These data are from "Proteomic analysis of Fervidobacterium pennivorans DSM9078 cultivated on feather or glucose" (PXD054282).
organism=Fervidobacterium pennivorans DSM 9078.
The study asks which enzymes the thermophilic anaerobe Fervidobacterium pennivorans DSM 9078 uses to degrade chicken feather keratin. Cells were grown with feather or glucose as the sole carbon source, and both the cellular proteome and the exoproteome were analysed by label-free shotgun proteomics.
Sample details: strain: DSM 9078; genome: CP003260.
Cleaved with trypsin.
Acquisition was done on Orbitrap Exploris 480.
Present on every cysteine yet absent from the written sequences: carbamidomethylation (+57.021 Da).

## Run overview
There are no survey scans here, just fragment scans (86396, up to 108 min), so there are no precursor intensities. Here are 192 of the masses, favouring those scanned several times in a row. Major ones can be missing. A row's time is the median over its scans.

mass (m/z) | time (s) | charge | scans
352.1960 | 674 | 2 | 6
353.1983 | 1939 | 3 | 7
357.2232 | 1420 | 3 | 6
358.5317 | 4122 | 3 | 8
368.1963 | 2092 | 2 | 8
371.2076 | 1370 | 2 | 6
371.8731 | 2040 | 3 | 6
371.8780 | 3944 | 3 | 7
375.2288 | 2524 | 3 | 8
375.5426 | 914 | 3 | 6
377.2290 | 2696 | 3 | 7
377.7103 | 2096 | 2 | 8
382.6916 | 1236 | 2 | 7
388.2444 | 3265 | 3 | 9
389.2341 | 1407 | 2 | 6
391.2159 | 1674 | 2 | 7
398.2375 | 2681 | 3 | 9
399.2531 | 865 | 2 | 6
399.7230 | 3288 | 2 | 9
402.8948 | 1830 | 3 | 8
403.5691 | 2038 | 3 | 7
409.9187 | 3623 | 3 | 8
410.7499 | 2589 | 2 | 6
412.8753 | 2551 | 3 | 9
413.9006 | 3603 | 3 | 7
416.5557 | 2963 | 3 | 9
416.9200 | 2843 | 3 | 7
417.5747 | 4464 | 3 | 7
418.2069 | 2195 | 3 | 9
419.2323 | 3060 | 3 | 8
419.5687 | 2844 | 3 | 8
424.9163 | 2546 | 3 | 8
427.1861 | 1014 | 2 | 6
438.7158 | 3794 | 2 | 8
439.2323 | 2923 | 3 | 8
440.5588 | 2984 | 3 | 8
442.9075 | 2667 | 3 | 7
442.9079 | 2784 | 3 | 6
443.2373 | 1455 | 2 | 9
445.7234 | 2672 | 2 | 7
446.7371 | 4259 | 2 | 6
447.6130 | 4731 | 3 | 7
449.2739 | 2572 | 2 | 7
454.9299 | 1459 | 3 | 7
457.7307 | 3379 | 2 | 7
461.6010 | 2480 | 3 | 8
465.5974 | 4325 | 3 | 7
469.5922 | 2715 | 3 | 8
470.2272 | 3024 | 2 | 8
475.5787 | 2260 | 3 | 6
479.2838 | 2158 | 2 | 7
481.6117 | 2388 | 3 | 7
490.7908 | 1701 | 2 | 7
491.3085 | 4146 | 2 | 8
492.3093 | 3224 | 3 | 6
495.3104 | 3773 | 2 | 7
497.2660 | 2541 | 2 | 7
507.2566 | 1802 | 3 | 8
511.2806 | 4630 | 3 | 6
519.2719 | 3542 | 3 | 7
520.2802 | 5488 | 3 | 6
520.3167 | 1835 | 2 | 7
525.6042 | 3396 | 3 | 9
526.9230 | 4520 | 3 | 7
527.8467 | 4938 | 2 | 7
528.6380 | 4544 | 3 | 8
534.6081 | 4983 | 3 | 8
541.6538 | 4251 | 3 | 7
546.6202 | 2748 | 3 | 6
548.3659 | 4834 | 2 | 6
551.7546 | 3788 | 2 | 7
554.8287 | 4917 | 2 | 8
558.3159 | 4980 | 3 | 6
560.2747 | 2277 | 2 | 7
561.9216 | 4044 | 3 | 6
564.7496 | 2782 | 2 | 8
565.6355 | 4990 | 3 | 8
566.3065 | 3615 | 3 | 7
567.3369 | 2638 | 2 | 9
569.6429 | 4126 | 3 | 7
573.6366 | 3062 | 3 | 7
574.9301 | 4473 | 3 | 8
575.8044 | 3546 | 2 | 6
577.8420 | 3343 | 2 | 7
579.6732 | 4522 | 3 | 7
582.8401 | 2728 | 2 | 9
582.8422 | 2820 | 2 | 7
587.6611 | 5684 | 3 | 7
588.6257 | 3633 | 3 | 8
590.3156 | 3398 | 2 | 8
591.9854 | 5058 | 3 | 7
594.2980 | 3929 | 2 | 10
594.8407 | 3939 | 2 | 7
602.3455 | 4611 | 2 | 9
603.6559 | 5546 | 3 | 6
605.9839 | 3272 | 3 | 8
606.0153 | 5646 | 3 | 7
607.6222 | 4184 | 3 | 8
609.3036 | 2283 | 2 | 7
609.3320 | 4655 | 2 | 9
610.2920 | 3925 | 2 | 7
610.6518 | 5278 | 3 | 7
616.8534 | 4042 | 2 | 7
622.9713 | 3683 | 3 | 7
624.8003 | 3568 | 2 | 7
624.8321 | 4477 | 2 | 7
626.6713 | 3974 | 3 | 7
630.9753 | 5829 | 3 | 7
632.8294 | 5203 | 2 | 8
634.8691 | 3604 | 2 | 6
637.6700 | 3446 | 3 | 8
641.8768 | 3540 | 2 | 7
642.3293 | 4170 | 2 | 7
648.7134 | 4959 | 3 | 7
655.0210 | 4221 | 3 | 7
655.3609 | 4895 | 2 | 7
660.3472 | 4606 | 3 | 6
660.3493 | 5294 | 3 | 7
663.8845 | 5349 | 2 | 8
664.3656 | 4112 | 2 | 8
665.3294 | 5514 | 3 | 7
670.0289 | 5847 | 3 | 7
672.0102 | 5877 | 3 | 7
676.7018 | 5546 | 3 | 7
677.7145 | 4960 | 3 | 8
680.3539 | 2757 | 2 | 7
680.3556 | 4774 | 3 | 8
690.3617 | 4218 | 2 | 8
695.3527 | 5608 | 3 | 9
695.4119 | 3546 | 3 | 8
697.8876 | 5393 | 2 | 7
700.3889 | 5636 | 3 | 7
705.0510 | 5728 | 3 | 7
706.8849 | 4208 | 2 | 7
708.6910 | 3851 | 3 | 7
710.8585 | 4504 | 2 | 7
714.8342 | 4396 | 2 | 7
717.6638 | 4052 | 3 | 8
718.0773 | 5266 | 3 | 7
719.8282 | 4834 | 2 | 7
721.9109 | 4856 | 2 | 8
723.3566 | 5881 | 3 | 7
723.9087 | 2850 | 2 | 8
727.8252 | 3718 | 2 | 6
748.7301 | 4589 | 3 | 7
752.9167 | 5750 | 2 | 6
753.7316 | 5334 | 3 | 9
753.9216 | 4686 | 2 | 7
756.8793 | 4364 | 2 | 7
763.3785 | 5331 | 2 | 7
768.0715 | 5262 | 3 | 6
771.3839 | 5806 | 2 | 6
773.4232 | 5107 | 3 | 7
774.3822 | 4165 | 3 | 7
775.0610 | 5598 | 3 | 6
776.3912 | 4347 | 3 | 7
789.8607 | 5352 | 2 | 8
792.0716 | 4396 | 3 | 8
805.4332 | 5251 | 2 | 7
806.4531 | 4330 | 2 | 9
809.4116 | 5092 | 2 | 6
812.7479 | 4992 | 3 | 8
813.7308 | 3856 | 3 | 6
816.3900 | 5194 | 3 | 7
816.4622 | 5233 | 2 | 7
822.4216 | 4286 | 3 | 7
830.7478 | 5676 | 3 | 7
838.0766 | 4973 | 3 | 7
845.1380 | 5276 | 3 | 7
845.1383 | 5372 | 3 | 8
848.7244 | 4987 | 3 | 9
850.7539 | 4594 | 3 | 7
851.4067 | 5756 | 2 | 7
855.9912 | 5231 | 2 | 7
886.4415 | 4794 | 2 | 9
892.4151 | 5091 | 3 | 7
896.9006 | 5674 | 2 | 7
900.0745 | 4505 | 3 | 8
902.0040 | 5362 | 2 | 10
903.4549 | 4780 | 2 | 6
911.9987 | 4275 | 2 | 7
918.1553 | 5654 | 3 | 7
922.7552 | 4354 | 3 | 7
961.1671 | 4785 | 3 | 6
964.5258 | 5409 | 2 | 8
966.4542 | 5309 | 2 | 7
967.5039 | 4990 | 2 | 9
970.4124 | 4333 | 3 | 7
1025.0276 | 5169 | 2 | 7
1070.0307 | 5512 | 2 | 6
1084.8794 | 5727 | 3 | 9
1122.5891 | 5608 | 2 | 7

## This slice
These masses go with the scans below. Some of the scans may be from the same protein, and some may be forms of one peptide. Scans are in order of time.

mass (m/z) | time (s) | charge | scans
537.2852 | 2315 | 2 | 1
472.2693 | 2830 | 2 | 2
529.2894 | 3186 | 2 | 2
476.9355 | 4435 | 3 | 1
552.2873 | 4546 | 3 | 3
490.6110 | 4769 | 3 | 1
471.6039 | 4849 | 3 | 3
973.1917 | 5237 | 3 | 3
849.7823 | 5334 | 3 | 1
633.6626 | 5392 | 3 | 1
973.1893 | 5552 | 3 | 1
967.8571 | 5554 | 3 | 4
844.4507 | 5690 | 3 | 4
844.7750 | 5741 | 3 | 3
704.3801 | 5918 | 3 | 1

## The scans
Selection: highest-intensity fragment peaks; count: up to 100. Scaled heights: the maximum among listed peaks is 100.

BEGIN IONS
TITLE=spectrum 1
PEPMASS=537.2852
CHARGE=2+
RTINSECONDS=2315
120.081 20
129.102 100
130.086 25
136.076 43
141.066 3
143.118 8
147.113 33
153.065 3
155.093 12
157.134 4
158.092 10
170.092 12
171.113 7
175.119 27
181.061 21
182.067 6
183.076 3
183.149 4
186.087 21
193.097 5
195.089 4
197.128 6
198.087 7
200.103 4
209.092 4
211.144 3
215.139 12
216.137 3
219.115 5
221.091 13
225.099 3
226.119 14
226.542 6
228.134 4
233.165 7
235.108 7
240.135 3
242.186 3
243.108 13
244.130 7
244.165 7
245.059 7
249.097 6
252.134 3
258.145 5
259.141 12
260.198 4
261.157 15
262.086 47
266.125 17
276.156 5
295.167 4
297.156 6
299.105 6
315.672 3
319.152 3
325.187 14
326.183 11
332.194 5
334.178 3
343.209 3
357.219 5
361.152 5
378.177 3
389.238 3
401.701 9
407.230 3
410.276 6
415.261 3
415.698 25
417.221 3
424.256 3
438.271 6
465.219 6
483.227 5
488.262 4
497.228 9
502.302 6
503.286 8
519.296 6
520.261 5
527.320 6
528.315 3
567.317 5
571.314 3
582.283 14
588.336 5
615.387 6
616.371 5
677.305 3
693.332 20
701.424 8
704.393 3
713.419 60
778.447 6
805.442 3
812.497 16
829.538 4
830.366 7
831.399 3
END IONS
Matched peaks: y1-H2O = 129.10, y6 = 713.42, b2 = 262.09, y1 = 147.11, y1-NH3 = 130.09, y7 = 812.50, int(PLN) = 325.19, y4 = 503.29, b2-NH3 = 245.06, b2-CH4SO = 198.09, b3-CH4SO = 297.16, int(PLNI) = 438.27, b3 = 361.15, y5 = 616.37, y2 = 276.16, int(PLNIE) = 567.32, y6++ = 357.22, y2-H2O = 258.15, y3 = 389.24, int(VPLN) = 424.26
Ranked matches: {"NM[Oxidation]VPLNIEK": 0.99}
Protein: ABC-type Fe3+-hydroxamate transport system, periplasmic component (Ferpe_0795, H9UBL8)

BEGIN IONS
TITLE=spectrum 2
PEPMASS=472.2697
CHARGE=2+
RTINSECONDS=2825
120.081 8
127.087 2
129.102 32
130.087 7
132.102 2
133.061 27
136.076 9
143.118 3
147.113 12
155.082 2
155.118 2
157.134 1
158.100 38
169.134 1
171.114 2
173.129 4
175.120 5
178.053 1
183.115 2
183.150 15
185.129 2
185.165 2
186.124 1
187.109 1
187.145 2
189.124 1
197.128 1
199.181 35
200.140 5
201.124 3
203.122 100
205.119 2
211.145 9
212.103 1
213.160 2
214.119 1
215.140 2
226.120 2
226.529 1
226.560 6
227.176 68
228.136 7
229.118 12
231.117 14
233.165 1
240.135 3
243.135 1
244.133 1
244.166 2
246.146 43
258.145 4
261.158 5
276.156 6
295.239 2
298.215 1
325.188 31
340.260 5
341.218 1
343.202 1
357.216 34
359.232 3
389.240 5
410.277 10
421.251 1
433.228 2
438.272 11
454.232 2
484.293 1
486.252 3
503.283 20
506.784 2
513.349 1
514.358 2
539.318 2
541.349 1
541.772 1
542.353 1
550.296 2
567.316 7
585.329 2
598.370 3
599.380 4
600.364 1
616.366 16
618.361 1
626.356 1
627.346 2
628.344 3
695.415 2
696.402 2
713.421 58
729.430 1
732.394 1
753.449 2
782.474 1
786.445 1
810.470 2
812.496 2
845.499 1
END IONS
Compared with scan 1, this peptide measures about 130.03 Da lighter. Shared peaks include that scan's y1, y2, y3, y4, y5, y6, y6++ and y7. Moved by the same mass: scan 1's b3 to 231.12 (b2 here).
Matched peaks: a2 = 203.12, y6 = 713.42, y6++ = 357.22, y1-H2O = 129.10, int(PLN) = 325.19, y4 = 503.28, y5 = 616.37, b2 = 231.12, y1 = 147.11, int(PLNI) = 438.27, y1-NH3 = 130.09, int(PLNIE) = 567.32, y2 = 276.16, y3 = 389.24, y2-H2O = 258.15, y4-NH3 = 486.25, y6-H2O = 695.42, y7 = 812.50, int(LNI) = 341.22
Ranked matches: {"MVPLNIEK": 0.99}
Protein: ABC-type Fe3+-hydroxamate transport system, periplasmic component (Ferpe_0795, H9UBL8)

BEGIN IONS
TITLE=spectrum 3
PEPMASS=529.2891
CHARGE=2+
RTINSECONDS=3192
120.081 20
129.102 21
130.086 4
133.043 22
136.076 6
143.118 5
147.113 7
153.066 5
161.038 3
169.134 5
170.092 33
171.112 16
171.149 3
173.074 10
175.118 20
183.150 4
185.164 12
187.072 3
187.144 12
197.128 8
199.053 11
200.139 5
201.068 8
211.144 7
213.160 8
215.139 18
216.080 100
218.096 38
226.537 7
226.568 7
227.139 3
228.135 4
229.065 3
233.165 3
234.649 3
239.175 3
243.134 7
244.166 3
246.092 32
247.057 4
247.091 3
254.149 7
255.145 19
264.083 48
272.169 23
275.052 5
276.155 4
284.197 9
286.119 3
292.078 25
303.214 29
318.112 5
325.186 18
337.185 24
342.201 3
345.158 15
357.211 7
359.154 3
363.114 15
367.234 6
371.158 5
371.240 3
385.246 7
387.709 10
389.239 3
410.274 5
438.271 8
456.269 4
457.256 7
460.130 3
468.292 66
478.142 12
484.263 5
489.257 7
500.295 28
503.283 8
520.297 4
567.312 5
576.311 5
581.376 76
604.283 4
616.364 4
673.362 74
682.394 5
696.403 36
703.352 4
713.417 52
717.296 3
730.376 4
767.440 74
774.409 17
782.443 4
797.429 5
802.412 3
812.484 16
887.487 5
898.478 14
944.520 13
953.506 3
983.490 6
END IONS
Relative to scan 1, this peptide measures about 15.99 Da lighter. Recurring here: scan 1's y1, y2, y3, y4, y5, y6, y6++ and y7. Shifted by that mass: that scan's b2 to 246.09, b3 to 345.16.
Matched peaks: y6 = 713.42, a2 = 218.10, b2 = 246.09, y1-H2O = 129.10, y7 = 812.48, b3 = 345.16, y4 = 503.28, y1 = 147.11, y6++ = 357.21, y1-NH3 = 130.09, y2 = 276.16, y5 = 616.36, b2-NH3 = 229.07, y3 = 389.24
Ranked matches: {"NMVPLNIEK": 0.95}
Protein: ABC-type Fe3+-hydroxamate transport system, periplasmic component (Ferpe_0795, H9UBL8)

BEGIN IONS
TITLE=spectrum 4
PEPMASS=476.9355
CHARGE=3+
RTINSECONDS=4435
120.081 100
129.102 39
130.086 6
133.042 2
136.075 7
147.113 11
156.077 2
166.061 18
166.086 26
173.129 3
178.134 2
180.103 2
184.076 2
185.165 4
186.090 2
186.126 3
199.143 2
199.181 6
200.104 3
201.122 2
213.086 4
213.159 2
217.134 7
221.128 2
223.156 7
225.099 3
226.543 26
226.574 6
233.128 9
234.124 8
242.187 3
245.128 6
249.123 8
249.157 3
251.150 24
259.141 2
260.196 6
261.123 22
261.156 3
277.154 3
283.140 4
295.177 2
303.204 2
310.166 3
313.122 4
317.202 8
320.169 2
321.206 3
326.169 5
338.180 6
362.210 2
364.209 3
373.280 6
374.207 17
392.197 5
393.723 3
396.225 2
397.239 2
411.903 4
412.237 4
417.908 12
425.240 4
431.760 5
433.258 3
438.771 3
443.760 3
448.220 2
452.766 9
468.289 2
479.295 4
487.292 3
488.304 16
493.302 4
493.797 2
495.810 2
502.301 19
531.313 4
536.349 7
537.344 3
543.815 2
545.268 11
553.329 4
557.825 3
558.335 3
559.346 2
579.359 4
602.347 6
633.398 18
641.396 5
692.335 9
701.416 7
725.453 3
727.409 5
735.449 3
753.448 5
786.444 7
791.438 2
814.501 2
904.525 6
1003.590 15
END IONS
Matched peaks: imm F = 120.08, y1 = 166.09, b2 = 251.15, b9++ = 502.30, b9 = 1003.59, b8++ = 452.77, y2-CH4SO = 249.12, a2 = 223.16, y7-CH4SO = 786.44, b4-H2O++ = 217.13, b3 = 338.18, b8 = 904.53, int(PDL) = 326.17, int(PDLV) = 425.24, y2 = 313.12, b5 = 579.36, b4-H2O = 433.26, b8-H2O++ = 443.76, y3-CH4SO = 362.21, b7++ = 396.23, b7 = 791.44, b3-H2O = 320.17
Ranked matches: {"IHSLKPDLVIM[Oxidation]F": 0.99}
Protein: ABC-type Fe3+-hydroxamate transport system, periplasmic component (Ferpe_0795, H9UBL8)

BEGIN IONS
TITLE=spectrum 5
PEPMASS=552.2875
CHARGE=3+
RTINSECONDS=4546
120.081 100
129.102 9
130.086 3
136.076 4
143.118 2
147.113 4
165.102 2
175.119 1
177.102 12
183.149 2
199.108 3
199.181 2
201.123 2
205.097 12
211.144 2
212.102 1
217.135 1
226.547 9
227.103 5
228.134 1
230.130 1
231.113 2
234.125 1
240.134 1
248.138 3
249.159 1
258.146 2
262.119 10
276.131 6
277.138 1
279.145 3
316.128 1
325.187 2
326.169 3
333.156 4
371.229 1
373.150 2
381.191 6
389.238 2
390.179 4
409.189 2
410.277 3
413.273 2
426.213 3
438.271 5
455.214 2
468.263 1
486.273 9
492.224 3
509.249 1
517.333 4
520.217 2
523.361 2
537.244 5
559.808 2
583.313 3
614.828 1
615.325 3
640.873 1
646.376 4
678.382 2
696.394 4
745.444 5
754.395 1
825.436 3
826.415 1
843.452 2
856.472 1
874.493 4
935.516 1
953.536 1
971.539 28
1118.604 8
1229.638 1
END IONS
Matched peaks: imm F = 120.08, y8 = 971.54, b2 = 205.10, a2 = 177.10, b3 = 262.12, y8++ = 486.27, y1-H2O = 129.10, y9 = 1118.60, a4 = 381.19, y6 = 745.44, b5 = 537.24, int(PE) = 227.10, int(GFQ) = 333.16, y1 = 147.11, y4 = 517.33, y5 = 646.38, y7 = 874.49, int(PEVEKL) = 696.39, int(GGFQ) = 390.18, y1-NH3 = 130.09, y10-NH3++ = 615.33, int(PEV) = 326.17, int(PE-CO) = 199.11, y9++ = 559.81, b5-NH3 = 520.22, int(PEVE) = 455.21, b4 = 409.19, y3 = 389.24, y2-H2O = 258.15, y7-H2O = 856.47, a5 = 509.25, y13++ = 754.40, y10-NH3 = 1229.64, y10-H2O++ = 614.83, a3 = 234.13, y8-H2O = 953.54, y3-H2O = 371.23
Ranked matches: {"FGGFQFPEVEKLEK": 0.99}
Protein: ABC-type Fe3+-hydroxamate transport system, periplasmic component (Ferpe_0795, H9UBL8)

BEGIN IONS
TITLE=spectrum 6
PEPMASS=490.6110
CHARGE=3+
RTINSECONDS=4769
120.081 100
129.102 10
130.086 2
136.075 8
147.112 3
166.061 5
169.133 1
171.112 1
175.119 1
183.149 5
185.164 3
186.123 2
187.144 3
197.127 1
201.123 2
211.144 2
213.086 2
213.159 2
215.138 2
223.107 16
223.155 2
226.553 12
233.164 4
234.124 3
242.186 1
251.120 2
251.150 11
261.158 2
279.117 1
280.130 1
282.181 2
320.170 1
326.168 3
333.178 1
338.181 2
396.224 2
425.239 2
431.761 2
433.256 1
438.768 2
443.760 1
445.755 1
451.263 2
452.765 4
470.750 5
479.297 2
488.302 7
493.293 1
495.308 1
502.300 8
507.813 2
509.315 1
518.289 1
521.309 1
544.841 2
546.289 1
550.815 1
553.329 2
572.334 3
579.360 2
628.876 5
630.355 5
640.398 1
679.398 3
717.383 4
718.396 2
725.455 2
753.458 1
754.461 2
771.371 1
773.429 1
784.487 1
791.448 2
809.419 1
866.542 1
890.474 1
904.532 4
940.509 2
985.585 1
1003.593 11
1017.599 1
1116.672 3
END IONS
Against scan 4, this peptide measures about 41.03 Da heavier. Shared peaks include that scan's b2, b3, b5, b7++, b8, b8++, b9 and b9++.
Matched peaks: imm F = 120.08, y2 = 223.11, b2 = 251.15, b9 = 1003.59, b9++ = 502.30, b8++ = 452.77, b8 = 904.53, int(LV-CO) = 185.16, int(PDL) = 326.17, b10 = 1116.67, b3 = 338.18, a2 = 223.16, int(SL) = 201.12, b5 = 579.36, int(PDLV) = 425.24, int(LV) = 213.16, b4 = 451.26, int(PD) = 213.09, b7++ = 396.22, int(MF-CO) = 251.12, b4-H2O = 433.26, int(MF) = 279.12, b7-H2O = 773.43, b9-H2O++ = 493.29, b8-H2O++ = 443.76, b9-H2O = 985.59, int(LK) = 242.19, b3-H2O = 320.17
Ranked matches: {"IHSLKPDLVIMFG": 0.99}
Protein: ABC-type Fe3+-hydroxamate transport system, periplasmic component (Ferpe_0795, H9UBL8)

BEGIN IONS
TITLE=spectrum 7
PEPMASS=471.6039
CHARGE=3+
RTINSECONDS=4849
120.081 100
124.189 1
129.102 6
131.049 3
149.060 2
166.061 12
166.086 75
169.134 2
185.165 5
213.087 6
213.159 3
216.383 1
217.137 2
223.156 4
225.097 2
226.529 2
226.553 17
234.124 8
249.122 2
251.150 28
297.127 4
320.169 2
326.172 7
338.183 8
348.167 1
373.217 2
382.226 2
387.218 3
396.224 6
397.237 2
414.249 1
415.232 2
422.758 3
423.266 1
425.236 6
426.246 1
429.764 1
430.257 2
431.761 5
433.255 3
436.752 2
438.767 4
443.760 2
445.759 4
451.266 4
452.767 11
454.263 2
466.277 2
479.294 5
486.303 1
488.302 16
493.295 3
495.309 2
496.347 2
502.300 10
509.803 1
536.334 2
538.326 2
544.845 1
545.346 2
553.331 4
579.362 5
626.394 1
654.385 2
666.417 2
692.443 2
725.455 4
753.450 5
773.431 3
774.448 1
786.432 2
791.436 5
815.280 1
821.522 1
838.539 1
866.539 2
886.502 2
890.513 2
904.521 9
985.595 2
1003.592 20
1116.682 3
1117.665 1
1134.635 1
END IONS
Compared with scan 4, the neutral mass is about 15.99 Da lighter. The peaks in common include that scan's b5, b7, b7++, b8, b8++, b9, b9++ and y1. Moved by the same mass: scan 4's y2 to 297.13.
Matched peaks: imm F = 120.08, y1 = 166.09, b2 = 251.15, b9 = 1003.59, b8++ = 452.77, b9++ = 502.30, b8 = 904.52, b3 = 338.18, int(PDL) = 326.17, int(PD) = 213.09, int(PDLV) = 425.24, b7++ = 396.22, int(LV-CO) = 185.17, b7 = 791.44, b5 = 579.36, y2 = 297.13, a2 = 223.16, b4 = 451.27, b4-H2O = 433.26, int(LV) = 213.16, b7-H2O++ = 387.22, b7-H2O = 773.43, b9-H2O++ = 493.30, b10 = 1116.68, b8-H2O++ = 443.76, int(HSLK) = 466.28, int(LKPD) = 454.26, int(PDLVI) = 538.33, b3-H2O = 320.17, int(HS) = 225.10
Ranked matches: {"IHSLKPDLVIMF": 0.99}
Protein: ABC-type Fe3+-hydroxamate transport system, periplasmic component (Ferpe_0795, H9UBL8)

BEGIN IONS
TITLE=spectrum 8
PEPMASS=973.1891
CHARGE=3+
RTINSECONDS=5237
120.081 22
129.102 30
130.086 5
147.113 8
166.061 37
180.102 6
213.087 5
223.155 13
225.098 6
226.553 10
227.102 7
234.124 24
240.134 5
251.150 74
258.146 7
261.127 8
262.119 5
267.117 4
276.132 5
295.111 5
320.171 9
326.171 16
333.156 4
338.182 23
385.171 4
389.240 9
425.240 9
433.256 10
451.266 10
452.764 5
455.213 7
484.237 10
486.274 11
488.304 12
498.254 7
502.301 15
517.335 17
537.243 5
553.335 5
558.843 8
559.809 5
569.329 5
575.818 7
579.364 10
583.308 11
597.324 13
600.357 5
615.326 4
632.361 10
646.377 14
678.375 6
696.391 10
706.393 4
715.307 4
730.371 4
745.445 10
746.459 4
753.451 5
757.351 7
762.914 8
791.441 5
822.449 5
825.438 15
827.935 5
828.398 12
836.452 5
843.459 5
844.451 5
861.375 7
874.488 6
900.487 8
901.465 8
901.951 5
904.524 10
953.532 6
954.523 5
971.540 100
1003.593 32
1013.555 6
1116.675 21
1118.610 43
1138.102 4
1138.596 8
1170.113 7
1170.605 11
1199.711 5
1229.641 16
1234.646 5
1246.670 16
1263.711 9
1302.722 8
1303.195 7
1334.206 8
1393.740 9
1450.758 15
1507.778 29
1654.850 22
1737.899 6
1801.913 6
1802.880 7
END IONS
Relative to scan 4, the neutral mass is about 1488.76 Da heavier. The peaks in common include scan 4's b2, b3, b5, b7, b8, b8++, b9 and b9++. Shifted by that mass: scan 4's y1 to 1654.85 (y14 here).
Matched peaks: y8 = 971.54, b2 = 251.15, y9 = 1118.61, b9 = 1003.59, y1-H2O = 129.10, y13 = 1507.78, b3 = 338.18, y14 = 1654.85, imm F = 120.08, b10 = 1116.68, y4 = 517.34, int(PDL) = 326.17, y10 = 1246.67, y10-NH3 = 1229.64, y12 = 1450.76, b9++ = 502.30, y5 = 646.38, a2 = 223.16, y20++ isotope = 1170.61, int(PEVEK) = 583.31, y8++ = 486.27, b11++ = 632.36, b8 = 904.52, b4 = 451.27, y6 = 745.45, b4-H2O = 433.26, b5 = 579.36, int(PEVEKL) = 696.39, int(PDLV) = 425.24, b11 = 1263.71, y11 = 1393.74, y3 = 389.24, b3-H2O = 320.17, int(IM[Oxidation]) = 261.13, y1 = 147.11, b10++ = 558.84, y23++ = 1334.21, y20-CH4SO++ isotope = 1138.60, b16++ = 900.49, b14++ = 762.91, y2-H2O = 258.15, int(PEVE) = 455.21, y20++ = 1170.11, int(PE) = 227.10, y7 = 874.49, y8-H2O = 953.53, int(HS) = 225.10, int(FGG) = 262.12, b11-CH4SO = 1199.71, y14++ = 827.94, int(FQ) = 276.13, b7 = 791.44, b15++ = 836.45, y1-NH3 = 130.09, int(M[Oxidation]F) = 295.11, y8-NH3 = 954.52, int(PD) = 213.09, y9++ = 559.81, b8++ = 452.76, int(M[Oxidation]F-CO) = 267.12, int(GFQ) = 333.16, y20-CH4SO++ = 1138.10, y10-NH3++ = 615.33
Ranked matches: {"IHSLKPDLVIM[Oxidation]FGGFQFPEVEKLEK": 0.99}
Protein: ABC-type Fe3+-hydroxamate transport system, periplasmic component (Ferpe_0795, H9UBL8)

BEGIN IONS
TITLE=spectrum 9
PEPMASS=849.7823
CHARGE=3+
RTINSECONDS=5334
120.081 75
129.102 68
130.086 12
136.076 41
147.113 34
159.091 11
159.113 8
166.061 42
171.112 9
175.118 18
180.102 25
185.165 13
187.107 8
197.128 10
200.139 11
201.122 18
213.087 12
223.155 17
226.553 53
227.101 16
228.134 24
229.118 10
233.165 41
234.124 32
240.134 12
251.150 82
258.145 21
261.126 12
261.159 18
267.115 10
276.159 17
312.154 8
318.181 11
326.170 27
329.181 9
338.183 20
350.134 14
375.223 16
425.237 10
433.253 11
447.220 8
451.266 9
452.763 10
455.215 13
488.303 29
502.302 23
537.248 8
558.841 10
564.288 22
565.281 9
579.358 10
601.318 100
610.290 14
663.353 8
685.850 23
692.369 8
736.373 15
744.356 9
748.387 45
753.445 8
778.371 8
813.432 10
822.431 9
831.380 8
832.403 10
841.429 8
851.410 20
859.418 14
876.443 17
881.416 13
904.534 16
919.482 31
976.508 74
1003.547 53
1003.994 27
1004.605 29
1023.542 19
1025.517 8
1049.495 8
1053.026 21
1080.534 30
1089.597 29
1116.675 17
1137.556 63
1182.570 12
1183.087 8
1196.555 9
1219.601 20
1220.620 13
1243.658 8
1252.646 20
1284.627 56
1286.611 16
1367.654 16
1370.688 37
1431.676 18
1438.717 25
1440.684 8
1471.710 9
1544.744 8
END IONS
Compared with scan 8, the neutral mass is about 370.22 Da lighter. The peaks in common include that scan's b3, b4, b5, b8++, b9++, b10, b10++ and y1. Shifted by that mass: scan 8's y6 to 375.22 (y3 here), y8 to 601.32 (y5 here), y9 to 748.39 (y6 here), y10 to 876.44 (y7 here), y12 to 1080.53 (y9 here).
Matched peaks: y5 = 601.32, b2 = 251.15, imm F = 120.08, y1-H2O = 129.10, y10 = 1137.56, y11 = 1284.63, y6 = 748.39, y1 = 147.11, y9 = 1080.53, int(PDL) = 326.17, b9++ = 502.30, y2-H2O = 258.15, b3 = 338.18, b10 = 1116.68, a2 = 223.16, y7 = 876.44, y3 = 375.22, y12-CH4SO = 1367.65, y7-NH3 = 859.42, int(PEVE) = 455.22, y1-NH3 = 130.09, b4-H2O = 433.25, b8++ = 452.76, b5 = 579.36, int(PDLV) = 425.24, b10++ = 558.84, b4 = 451.27, y13 = 1544.74
Ranked matches: {"IHSLKPDLVIM[Oxidation]FGGFQFPEVEK": 0.99}
Protein: ABC-type Fe3+-hydroxamate transport system, periplasmic component (Ferpe_0795, H9UBL8)

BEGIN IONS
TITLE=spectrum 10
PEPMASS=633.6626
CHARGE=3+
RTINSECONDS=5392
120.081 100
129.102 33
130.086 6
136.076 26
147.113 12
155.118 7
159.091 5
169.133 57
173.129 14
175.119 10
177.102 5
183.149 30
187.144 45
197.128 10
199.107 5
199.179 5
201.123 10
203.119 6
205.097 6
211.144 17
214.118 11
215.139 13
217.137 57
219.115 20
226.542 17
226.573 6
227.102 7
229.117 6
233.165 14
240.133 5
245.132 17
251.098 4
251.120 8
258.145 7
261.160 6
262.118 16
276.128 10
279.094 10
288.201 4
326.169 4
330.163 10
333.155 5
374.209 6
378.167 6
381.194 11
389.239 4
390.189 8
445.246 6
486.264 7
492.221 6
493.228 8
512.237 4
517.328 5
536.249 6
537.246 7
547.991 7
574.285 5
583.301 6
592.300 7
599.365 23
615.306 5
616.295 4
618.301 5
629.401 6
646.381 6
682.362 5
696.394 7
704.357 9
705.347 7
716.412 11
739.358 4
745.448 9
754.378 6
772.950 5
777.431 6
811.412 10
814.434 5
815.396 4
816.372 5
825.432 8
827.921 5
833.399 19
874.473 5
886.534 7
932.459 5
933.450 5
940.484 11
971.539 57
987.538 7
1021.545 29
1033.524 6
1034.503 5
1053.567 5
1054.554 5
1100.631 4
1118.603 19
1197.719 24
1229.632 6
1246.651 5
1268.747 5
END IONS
Relative to scan 5, the neutral mass is about 244.13 Da heavier. Shared peaks include that scan's y3, y4, y5, y6, y7, y8, y9 and y13++.
Matched peaks: imm F = 120.08, y8 = 971.54, a2 = 217.14, y1-H2O = 129.10, y9 = 1118.60, b2 = 245.13, int(FGG) = 262.12, y1 = 147.11, y6 = 745.45, y2-H2O = 258.15, int(PEVEKL) = 696.39, y1-NH3 = 130.09, y13++ = 754.38, y5 = 646.38, y10-NH3 = 1229.63, y4 = 517.33, y14++ = 827.92, y7 = 874.47, y10 = 1246.65, int(GFQ) = 333.16, int(PEV) = 326.17, y3 = 389.24
Ranked matches: {"IMFGGFQFPEVEKLEK": 0.99}
Protein: ABC-type Fe3+-hydroxamate transport system, periplasmic component (Ferpe_0795, H9UBL8)

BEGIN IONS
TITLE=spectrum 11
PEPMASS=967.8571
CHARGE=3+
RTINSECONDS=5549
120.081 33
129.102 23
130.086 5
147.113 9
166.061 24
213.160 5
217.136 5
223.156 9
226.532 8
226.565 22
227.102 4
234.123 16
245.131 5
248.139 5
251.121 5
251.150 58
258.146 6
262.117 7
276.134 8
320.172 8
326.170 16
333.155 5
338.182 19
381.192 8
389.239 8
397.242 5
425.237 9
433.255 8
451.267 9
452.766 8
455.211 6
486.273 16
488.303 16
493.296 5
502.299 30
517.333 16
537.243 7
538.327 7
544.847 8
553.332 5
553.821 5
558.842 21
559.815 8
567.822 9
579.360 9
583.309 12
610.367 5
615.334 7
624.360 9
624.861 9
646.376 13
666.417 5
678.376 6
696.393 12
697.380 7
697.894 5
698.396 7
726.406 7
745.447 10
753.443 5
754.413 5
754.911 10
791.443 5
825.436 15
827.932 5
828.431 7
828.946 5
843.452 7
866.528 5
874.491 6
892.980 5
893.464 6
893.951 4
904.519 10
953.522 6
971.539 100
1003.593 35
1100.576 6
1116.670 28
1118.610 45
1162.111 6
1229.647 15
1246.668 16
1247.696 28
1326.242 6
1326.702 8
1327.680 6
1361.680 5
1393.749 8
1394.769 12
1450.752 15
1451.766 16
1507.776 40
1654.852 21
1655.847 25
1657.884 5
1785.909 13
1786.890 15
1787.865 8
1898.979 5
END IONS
Against scan 8, this peptide measures about 16.00 Da lighter. Shared peaks include that scan's y9, y9++, y10, y11, y12, y13, y14 and y14++. Shifted by that mass, divided by the ion's charge: scan 8's b11 to 1247.70, b11++ to 624.36, b14++ to 754.91, y20++ to 1162.11.
Matched peaks: y8 = 971.54, b2 = 251.15, y9 = 1118.61, y13 = 1507.78, b9 = 1003.59, imm F = 120.08, b9++ = 502.30, b11 = 1247.70, b10 = 1116.67, y14 isotope = 1655.85, y1-H2O = 129.10, b10++ = 558.84, y14 = 1654.85, b3 = 338.18, y12 isotope = 1451.77, y4 = 517.33, int(PDL) = 326.17, y10 = 1246.67, y8++ = 486.27, y10-NH3 = 1229.65, y12 = 1450.75, y5 = 646.38, y15 = 1785.91, b12 = 1394.77, int(PEVEK) = 583.31, int(PEVEKL) = 696.39, b14++ = 754.91, y6 = 745.45, b8 = 904.52, b4 = 451.27, b5 = 579.36, b11++ isotope = 624.86, b11++ = 624.36, y1 = 147.11, a2 = 223.16, int(PDLV) = 425.24, b3-H2O = 320.17, y11 = 1393.75, y9++ = 559.82, b8++ = 452.77, int(FQ) = 276.13, y3 = 389.24, b4-H2O = 433.26, int(PDLVI) = 538.33, int(FGG) = 262.12, y11++ = 697.38, y14++ isotope = 828.43, y10-NH3++ = 615.33, b12++ isotope = 698.40, b13++ = 726.41, y2-H2O = 258.15, int(PEVE) = 455.21, y7 = 874.49, y20++ = 1162.11, y15++ = 893.46, y8-H2O = 953.52, y14++ = 827.93, y16 = 1898.98, b12++ = 697.89, int(LV) = 213.16, int(GFQ) = 333.16, int(IM) = 245.13, y1-NH3 = 130.09, int(FQ-CO) = 248.14, b7 = 791.44, b9-H2O++ = 493.30, int(IM-CO) = 217.14, int(PE) = 227.10
Ranked matches: {"IHSLKPDLVIMFGGFQFPEVEKLEK": 0.99}
Protein: ABC-type Fe3+-hydroxamate transport system, periplasmic component (Ferpe_0795, H9UBL8)

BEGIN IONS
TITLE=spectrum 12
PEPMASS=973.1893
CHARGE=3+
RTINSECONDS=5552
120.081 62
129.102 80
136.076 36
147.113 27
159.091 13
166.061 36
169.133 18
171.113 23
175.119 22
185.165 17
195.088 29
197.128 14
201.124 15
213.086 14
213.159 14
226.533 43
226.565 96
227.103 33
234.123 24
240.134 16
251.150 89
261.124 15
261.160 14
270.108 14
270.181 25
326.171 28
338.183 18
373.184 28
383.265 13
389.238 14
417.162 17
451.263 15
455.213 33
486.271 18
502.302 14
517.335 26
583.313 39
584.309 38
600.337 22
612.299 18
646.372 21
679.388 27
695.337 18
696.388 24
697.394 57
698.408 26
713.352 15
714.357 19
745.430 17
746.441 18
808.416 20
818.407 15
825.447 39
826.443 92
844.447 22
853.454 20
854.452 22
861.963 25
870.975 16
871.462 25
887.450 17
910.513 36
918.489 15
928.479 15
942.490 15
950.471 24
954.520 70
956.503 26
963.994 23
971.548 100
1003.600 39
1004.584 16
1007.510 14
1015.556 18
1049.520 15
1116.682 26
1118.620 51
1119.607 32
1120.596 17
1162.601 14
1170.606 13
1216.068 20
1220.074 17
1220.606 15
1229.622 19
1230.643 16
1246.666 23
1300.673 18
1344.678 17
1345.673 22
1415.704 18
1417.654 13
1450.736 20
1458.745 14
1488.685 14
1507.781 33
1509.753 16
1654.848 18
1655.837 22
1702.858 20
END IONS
Same precursor as scan 8, but 5 min later. Shared peaks include that scan's y5, y8, y8++, y9, y10, y12, y13 and y14.
Matched peaks: y8 = 971.55, b2 = 251.15, y1-H2O = 129.10, y8-NH3 = 954.52, imm F = 120.08, b12-NH3++ = 697.39, y9 = 1118.62, int(PEVEK) = 583.31, b9 = 1003.60, y13 = 1507.78, int(PEVE) = 455.21, int(PDL) = 326.17, y1 = 147.11, b10 = 1116.68, y4 = 517.34, y10 = 1246.67, y5 = 646.37, y12 = 1450.74, y10-NH3 = 1229.62, y14 = 1654.85, y8++ = 486.27, b3 = 338.18, b4 = 451.26, b9++ = 502.30, y17++ = 1007.51, y3 = 389.24
Ranked matches: {"IHSLKPDLVIM[Oxidation]FGGFQFPEVEKLEK": 0.99}
Protein: ABC-type Fe3+-hydroxamate transport system, periplasmic component (Ferpe_0795, H9UBL8)

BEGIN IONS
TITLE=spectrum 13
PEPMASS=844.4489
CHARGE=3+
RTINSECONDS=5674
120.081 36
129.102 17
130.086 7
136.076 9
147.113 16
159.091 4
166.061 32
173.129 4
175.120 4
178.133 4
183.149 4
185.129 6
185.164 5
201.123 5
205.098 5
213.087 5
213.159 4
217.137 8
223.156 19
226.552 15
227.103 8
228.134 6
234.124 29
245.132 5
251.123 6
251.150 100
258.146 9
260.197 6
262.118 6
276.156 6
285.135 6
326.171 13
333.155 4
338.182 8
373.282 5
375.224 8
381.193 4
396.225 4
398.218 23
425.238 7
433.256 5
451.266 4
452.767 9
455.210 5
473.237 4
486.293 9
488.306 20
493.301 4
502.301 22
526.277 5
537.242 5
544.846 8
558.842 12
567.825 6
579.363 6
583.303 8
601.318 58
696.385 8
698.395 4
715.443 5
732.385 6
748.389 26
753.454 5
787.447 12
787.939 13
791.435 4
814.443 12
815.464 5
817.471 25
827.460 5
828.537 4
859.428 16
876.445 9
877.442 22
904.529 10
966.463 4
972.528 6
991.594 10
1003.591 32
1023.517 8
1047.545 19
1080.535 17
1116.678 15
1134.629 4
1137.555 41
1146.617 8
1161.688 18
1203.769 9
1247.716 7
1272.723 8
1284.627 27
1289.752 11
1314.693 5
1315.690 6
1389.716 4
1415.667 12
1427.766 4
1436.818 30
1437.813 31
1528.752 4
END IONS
Against scan 9, the neutral mass is about 16.00 Da lighter. The peaks in common include scan 9's y1, y3, y5, y6, y7, y9, y10 and y11. Shifted by that mass: scan 9's y13 to 1528.75.
Matched peaks: b2 = 251.15, y5 = 601.32, y10 = 1137.56, imm F = 120.08, b9 = 1003.59, y11 = 1284.63, y6 = 748.39, b9++ = 502.30, a2 = 223.16, y9 = 1080.54, y1-H2O = 129.10, y1 = 147.11, y7-NH3 = 859.43, b10 = 1116.68, int(PDL) = 326.17, y12 = 1415.67, b10++ = 558.84, b8 = 904.53, y7 = 876.45, y2-H2O = 258.15, b8++ = 452.77, int(PE) = 227.10, y5-H2O = 583.30, y3 = 375.22, b3 = 338.18, y8 = 1023.52, int(IM-CO) = 217.14, b11 = 1247.72, int(PDLV) = 425.24, y1-NH3 = 130.09, y2 = 276.16, int(FGG) = 262.12, b5 = 579.36, int(PEVE) = 455.21, int(SL) = 201.12, int(FG) = 205.10, int(PD) = 213.09, int(LV-CO) = 185.16, int(IM) = 245.13, b4-H2O = 433.26, int(LV) = 213.16, int(GFQ) = 333.16, y13 = 1528.75, b7 = 791.44, int(SL-CO) = 173.13, b4 = 451.27, b7++ = 396.23, int(FPEV) = 473.24
Ranked matches: {"IHSLKPDLVIMFGGFQFPEVEK": 0.99}
Protein: ABC-type Fe3+-hydroxamate transport system, periplasmic component (Ferpe_0795, H9UBL8)

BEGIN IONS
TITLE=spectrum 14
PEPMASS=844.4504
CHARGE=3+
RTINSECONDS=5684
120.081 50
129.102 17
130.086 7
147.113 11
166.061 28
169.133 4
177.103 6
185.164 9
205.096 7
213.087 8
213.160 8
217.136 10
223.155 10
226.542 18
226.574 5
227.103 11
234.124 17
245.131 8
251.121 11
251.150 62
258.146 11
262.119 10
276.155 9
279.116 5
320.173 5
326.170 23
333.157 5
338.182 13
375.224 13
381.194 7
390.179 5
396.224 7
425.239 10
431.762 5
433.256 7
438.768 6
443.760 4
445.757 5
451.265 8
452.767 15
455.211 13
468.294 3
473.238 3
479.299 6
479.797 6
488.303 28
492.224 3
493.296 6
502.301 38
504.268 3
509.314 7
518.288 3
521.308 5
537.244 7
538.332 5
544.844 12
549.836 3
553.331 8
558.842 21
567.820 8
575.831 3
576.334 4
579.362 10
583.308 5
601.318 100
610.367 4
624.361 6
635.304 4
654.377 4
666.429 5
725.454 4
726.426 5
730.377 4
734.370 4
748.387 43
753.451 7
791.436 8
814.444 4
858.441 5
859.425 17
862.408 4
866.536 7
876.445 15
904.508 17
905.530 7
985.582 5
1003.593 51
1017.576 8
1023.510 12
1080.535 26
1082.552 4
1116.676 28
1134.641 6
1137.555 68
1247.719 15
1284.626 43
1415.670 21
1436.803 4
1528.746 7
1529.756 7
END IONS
Same precursor as scan 13 and at about the same time. Recurring here: that scan's y6, y7, y8, y9, y10, y11, y12 and y13.
Matched peaks: y5 = 601.32, y10 = 1137.56, b2 = 251.15, b9 = 1003.59, imm F = 120.08, y11 = 1284.63, y6 = 748.39, b9++ = 502.30, b10 = 1116.68, y9 = 1080.54, int(PDL) = 326.17, b10++ = 558.84, y12 = 1415.67, y7-NH3 = 859.43, y1-H2O = 129.10, b8++ = 452.77, b11 = 1247.72, y7 = 876.45, int(PEVE) = 455.21, b3 = 338.18, y3 = 375.22, y8 = 1023.51, int(PE) = 227.10, int(MF-CO) = 251.12, y2-H2O = 258.15, y1 = 147.11, int(PDLV) = 425.24, b5 = 579.36, int(FGG) = 262.12, a2 = 223.16, int(IM-CO) = 217.14, y2 = 276.16, int(LV-CO) = 185.16, int(LV) = 213.16, b4 = 451.27, int(IM) = 245.13, b7 = 791.44, int(PD) = 213.09, y13 isotope = 1529.76, int(FG) = 205.10, y13 = 1528.75, b4-H2O = 433.26, b7++ = 396.22, y1-NH3 = 130.09, b11++ = 624.36, b9-H2O++ = 493.30, int(FG-CO) = 177.10, int(GFQ) = 333.16, b9-H2O = 985.58, int(GGFQ) = 390.18, y7-H2O = 858.44, y5-H2O = 583.31, b3-H2O = 320.17, int(MF) = 279.12, b8-H2O++ = 443.76, y6-H2O = 730.38, b10-H2O++ = 549.84, int(FPEV) = 473.24, y4 = 504.27
Ranked matches: {"IHSLKPDLVIMFGGFQFPEVEK": 0.99}
Protein: ABC-type Fe3+-hydroxamate transport system, periplasmic component (Ferpe_0795, H9UBL8)

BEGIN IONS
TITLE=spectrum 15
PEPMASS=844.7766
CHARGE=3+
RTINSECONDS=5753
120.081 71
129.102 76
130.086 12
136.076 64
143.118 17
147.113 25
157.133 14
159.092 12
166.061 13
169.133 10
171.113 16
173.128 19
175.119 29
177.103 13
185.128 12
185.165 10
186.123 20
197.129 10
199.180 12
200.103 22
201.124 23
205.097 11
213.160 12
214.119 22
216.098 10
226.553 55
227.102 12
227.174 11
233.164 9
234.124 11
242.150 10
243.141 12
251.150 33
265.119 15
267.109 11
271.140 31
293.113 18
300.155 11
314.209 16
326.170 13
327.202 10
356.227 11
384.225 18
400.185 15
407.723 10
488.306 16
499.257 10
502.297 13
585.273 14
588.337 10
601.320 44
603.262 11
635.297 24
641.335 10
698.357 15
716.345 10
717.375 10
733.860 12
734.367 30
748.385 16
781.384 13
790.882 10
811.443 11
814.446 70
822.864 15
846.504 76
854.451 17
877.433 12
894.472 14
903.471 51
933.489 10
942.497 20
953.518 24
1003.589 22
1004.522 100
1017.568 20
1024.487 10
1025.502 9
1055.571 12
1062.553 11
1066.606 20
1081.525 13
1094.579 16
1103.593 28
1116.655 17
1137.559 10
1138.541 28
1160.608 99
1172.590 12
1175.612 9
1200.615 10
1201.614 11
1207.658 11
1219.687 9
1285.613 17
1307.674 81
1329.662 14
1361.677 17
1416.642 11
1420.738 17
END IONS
Against scan 14, the neutral mass is about 0.98 Da heavier. Recurring here: scan 14's b2, b9, b9++, y1, y5 and y6. Shifted by that mass: scan 14's y7 to 877.43, y8 to 1024.49, y9 to 1081.53, y10 to 1138.54, y11 to 1285.61.
Matched peaks: y1-H2O = 129.10, imm F = 120.08, y5 = 601.32, b2 = 251.15, y10 = 1138.54, y1 = 147.11, b9 = 1003.59, y11 = 1285.61, y6 = 748.39, b9++ = 502.30, y9 = 1081.53, y7 = 877.43, y1-NH3 = 130.09, y21-NH3++ = 1201.61, y12 = 1416.64, y8 = 1024.49
Ranked matches: {"IHSLKPDLVIMFGGFQ[Deamidated]FPEVEK": 0.99}
Protein: ABC-type Fe3+-hydroxamate transport system, periplasmic component (Ferpe_0795, H9UBL8)

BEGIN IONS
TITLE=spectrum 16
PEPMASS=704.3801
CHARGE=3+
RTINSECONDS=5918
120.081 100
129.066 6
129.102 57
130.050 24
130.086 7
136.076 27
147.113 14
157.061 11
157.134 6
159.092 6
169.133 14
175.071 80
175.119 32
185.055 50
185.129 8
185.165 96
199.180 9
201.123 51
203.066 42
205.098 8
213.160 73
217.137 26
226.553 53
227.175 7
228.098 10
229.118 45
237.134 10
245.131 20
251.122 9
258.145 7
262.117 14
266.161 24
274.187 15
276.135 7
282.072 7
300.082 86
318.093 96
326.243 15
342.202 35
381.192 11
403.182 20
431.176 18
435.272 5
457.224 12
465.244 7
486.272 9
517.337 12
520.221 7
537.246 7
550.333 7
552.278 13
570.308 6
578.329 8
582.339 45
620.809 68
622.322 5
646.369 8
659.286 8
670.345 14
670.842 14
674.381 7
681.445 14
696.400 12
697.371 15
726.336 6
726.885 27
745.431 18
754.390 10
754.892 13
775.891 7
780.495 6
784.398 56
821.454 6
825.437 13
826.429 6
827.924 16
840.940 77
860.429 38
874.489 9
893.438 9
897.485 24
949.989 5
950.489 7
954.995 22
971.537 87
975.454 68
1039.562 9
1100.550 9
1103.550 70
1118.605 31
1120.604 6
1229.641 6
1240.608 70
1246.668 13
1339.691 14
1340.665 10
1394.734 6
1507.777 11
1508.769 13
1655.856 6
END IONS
Compared with scan 10, this peptide measures about 212.15 Da heavier. Shared peaks include that scan's y4, y5, y7, y8, y9, y10, y13++ and y14++.
Matched peaks: imm F = 120.08, a2 = 185.17, y8 = 971.54, b2 = 213.16, y1-H2O = 129.10, y9 = 1118.61, y14++ = 827.92, y11++ = 697.37, b3 = 326.24, y1 = 147.11, int(FGG) = 262.12, y13++ isotope = 754.89, y13 isotope = 1508.77, y10 = 1246.67, y4 = 517.34, y13 = 1507.78, y13++ = 754.39, y8++ = 486.27, y15++ = 893.44, y7 = 874.49, y5 = 646.37, y16++ isotope = 950.49, y1-NH3 = 130.09, y2-H2O = 258.15, y10-NH3 = 1229.64, y16++ = 949.99
Ranked matches: {"LVIMFGGFQFPEVEKLEK": 0.99}
Protein: ABC-type Fe3+-hydroxamate transport system, periplasmic component (Ferpe_0795, H9UBL8)

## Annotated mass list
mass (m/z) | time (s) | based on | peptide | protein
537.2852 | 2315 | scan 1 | NM[Oxidation]VPLNIEK | ABC-type Fe3+-hydroxamate transport system, periplasmic component (H9UBL8)
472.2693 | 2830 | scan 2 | MVPLNIEK | ABC-type Fe3+-hydroxamate transport system, periplasmic component (H9UBL8)
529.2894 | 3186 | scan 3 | NMVPLNIEK | ABC-type Fe3+-hydroxamate transport system, periplasmic component (H9UBL8)
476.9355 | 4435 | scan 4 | IHSLKPDLVIM[Oxidation]F | ABC-type Fe3+-hydroxamate transport system, periplasmic component (H9UBL8)
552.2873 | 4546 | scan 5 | FGGFQFPEVEKLEK | ABC-type Fe3+-hydroxamate transport system, periplasmic component (H9UBL8)
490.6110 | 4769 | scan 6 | IHSLKPDLVIMFG | ABC-type Fe3+-hydroxamate transport system, periplasmic component (H9UBL8)
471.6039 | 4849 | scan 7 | IHSLKPDLVIMF | ABC-type Fe3+-hydroxamate transport system, periplasmic component (H9UBL8)
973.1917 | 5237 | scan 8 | IHSLKPDLVIM[Oxidation]FGGFQFPEVEKLEK | ABC-type Fe3+-hydroxamate transport system, periplasmic component (H9UBL8)
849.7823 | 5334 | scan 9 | IHSLKPDLVIM[Oxidation]FGGFQFPEVEK | ABC-type Fe3+-hydroxamate transport system, periplasmic component (H9UBL8)
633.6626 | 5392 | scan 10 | IMFGGFQFPEVEKLEK | ABC-type Fe3+-hydroxamate transport system, periplasmic component (H9UBL8)
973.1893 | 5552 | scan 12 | IHSLKPDLVIM[Oxidation]FGGFQFPEVEKLEK | ABC-type Fe3+-hydroxamate transport system, periplasmic component (H9UBL8)
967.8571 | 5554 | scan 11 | IHSLKPDLVIMFGGFQFPEVEKLEK | ABC-type Fe3+-hydroxamate transport system, periplasmic component (H9UBL8)
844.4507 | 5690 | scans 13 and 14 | IHSLKPDLVIMFGGFQFPEVEK | ABC-type Fe3+-hydroxamate transport system, periplasmic component (H9UBL8)
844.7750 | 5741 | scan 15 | IHSLKPDLVIMFGGFQ[Deamidated]FPEVEK | ABC-type Fe3+-hydroxamate transport system, periplasmic component (H9UBL8)
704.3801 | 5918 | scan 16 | LVIMFGGFQFPEVEKLEK | ABC-type Fe3+-hydroxamate transport system, periplasmic component (H9UBL8)

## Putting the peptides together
- Scans 1, 2, 3, 4, 5, 6, 7, 8, 9, 10, 11, 12, 13, 14, 15 and 16: 9 peptides of ABC-type Fe3+-hydroxamate transport system, periplasmic component (Ferpe_0795, H9UBL8). These scans cover residues 84-117 of its 302 residues.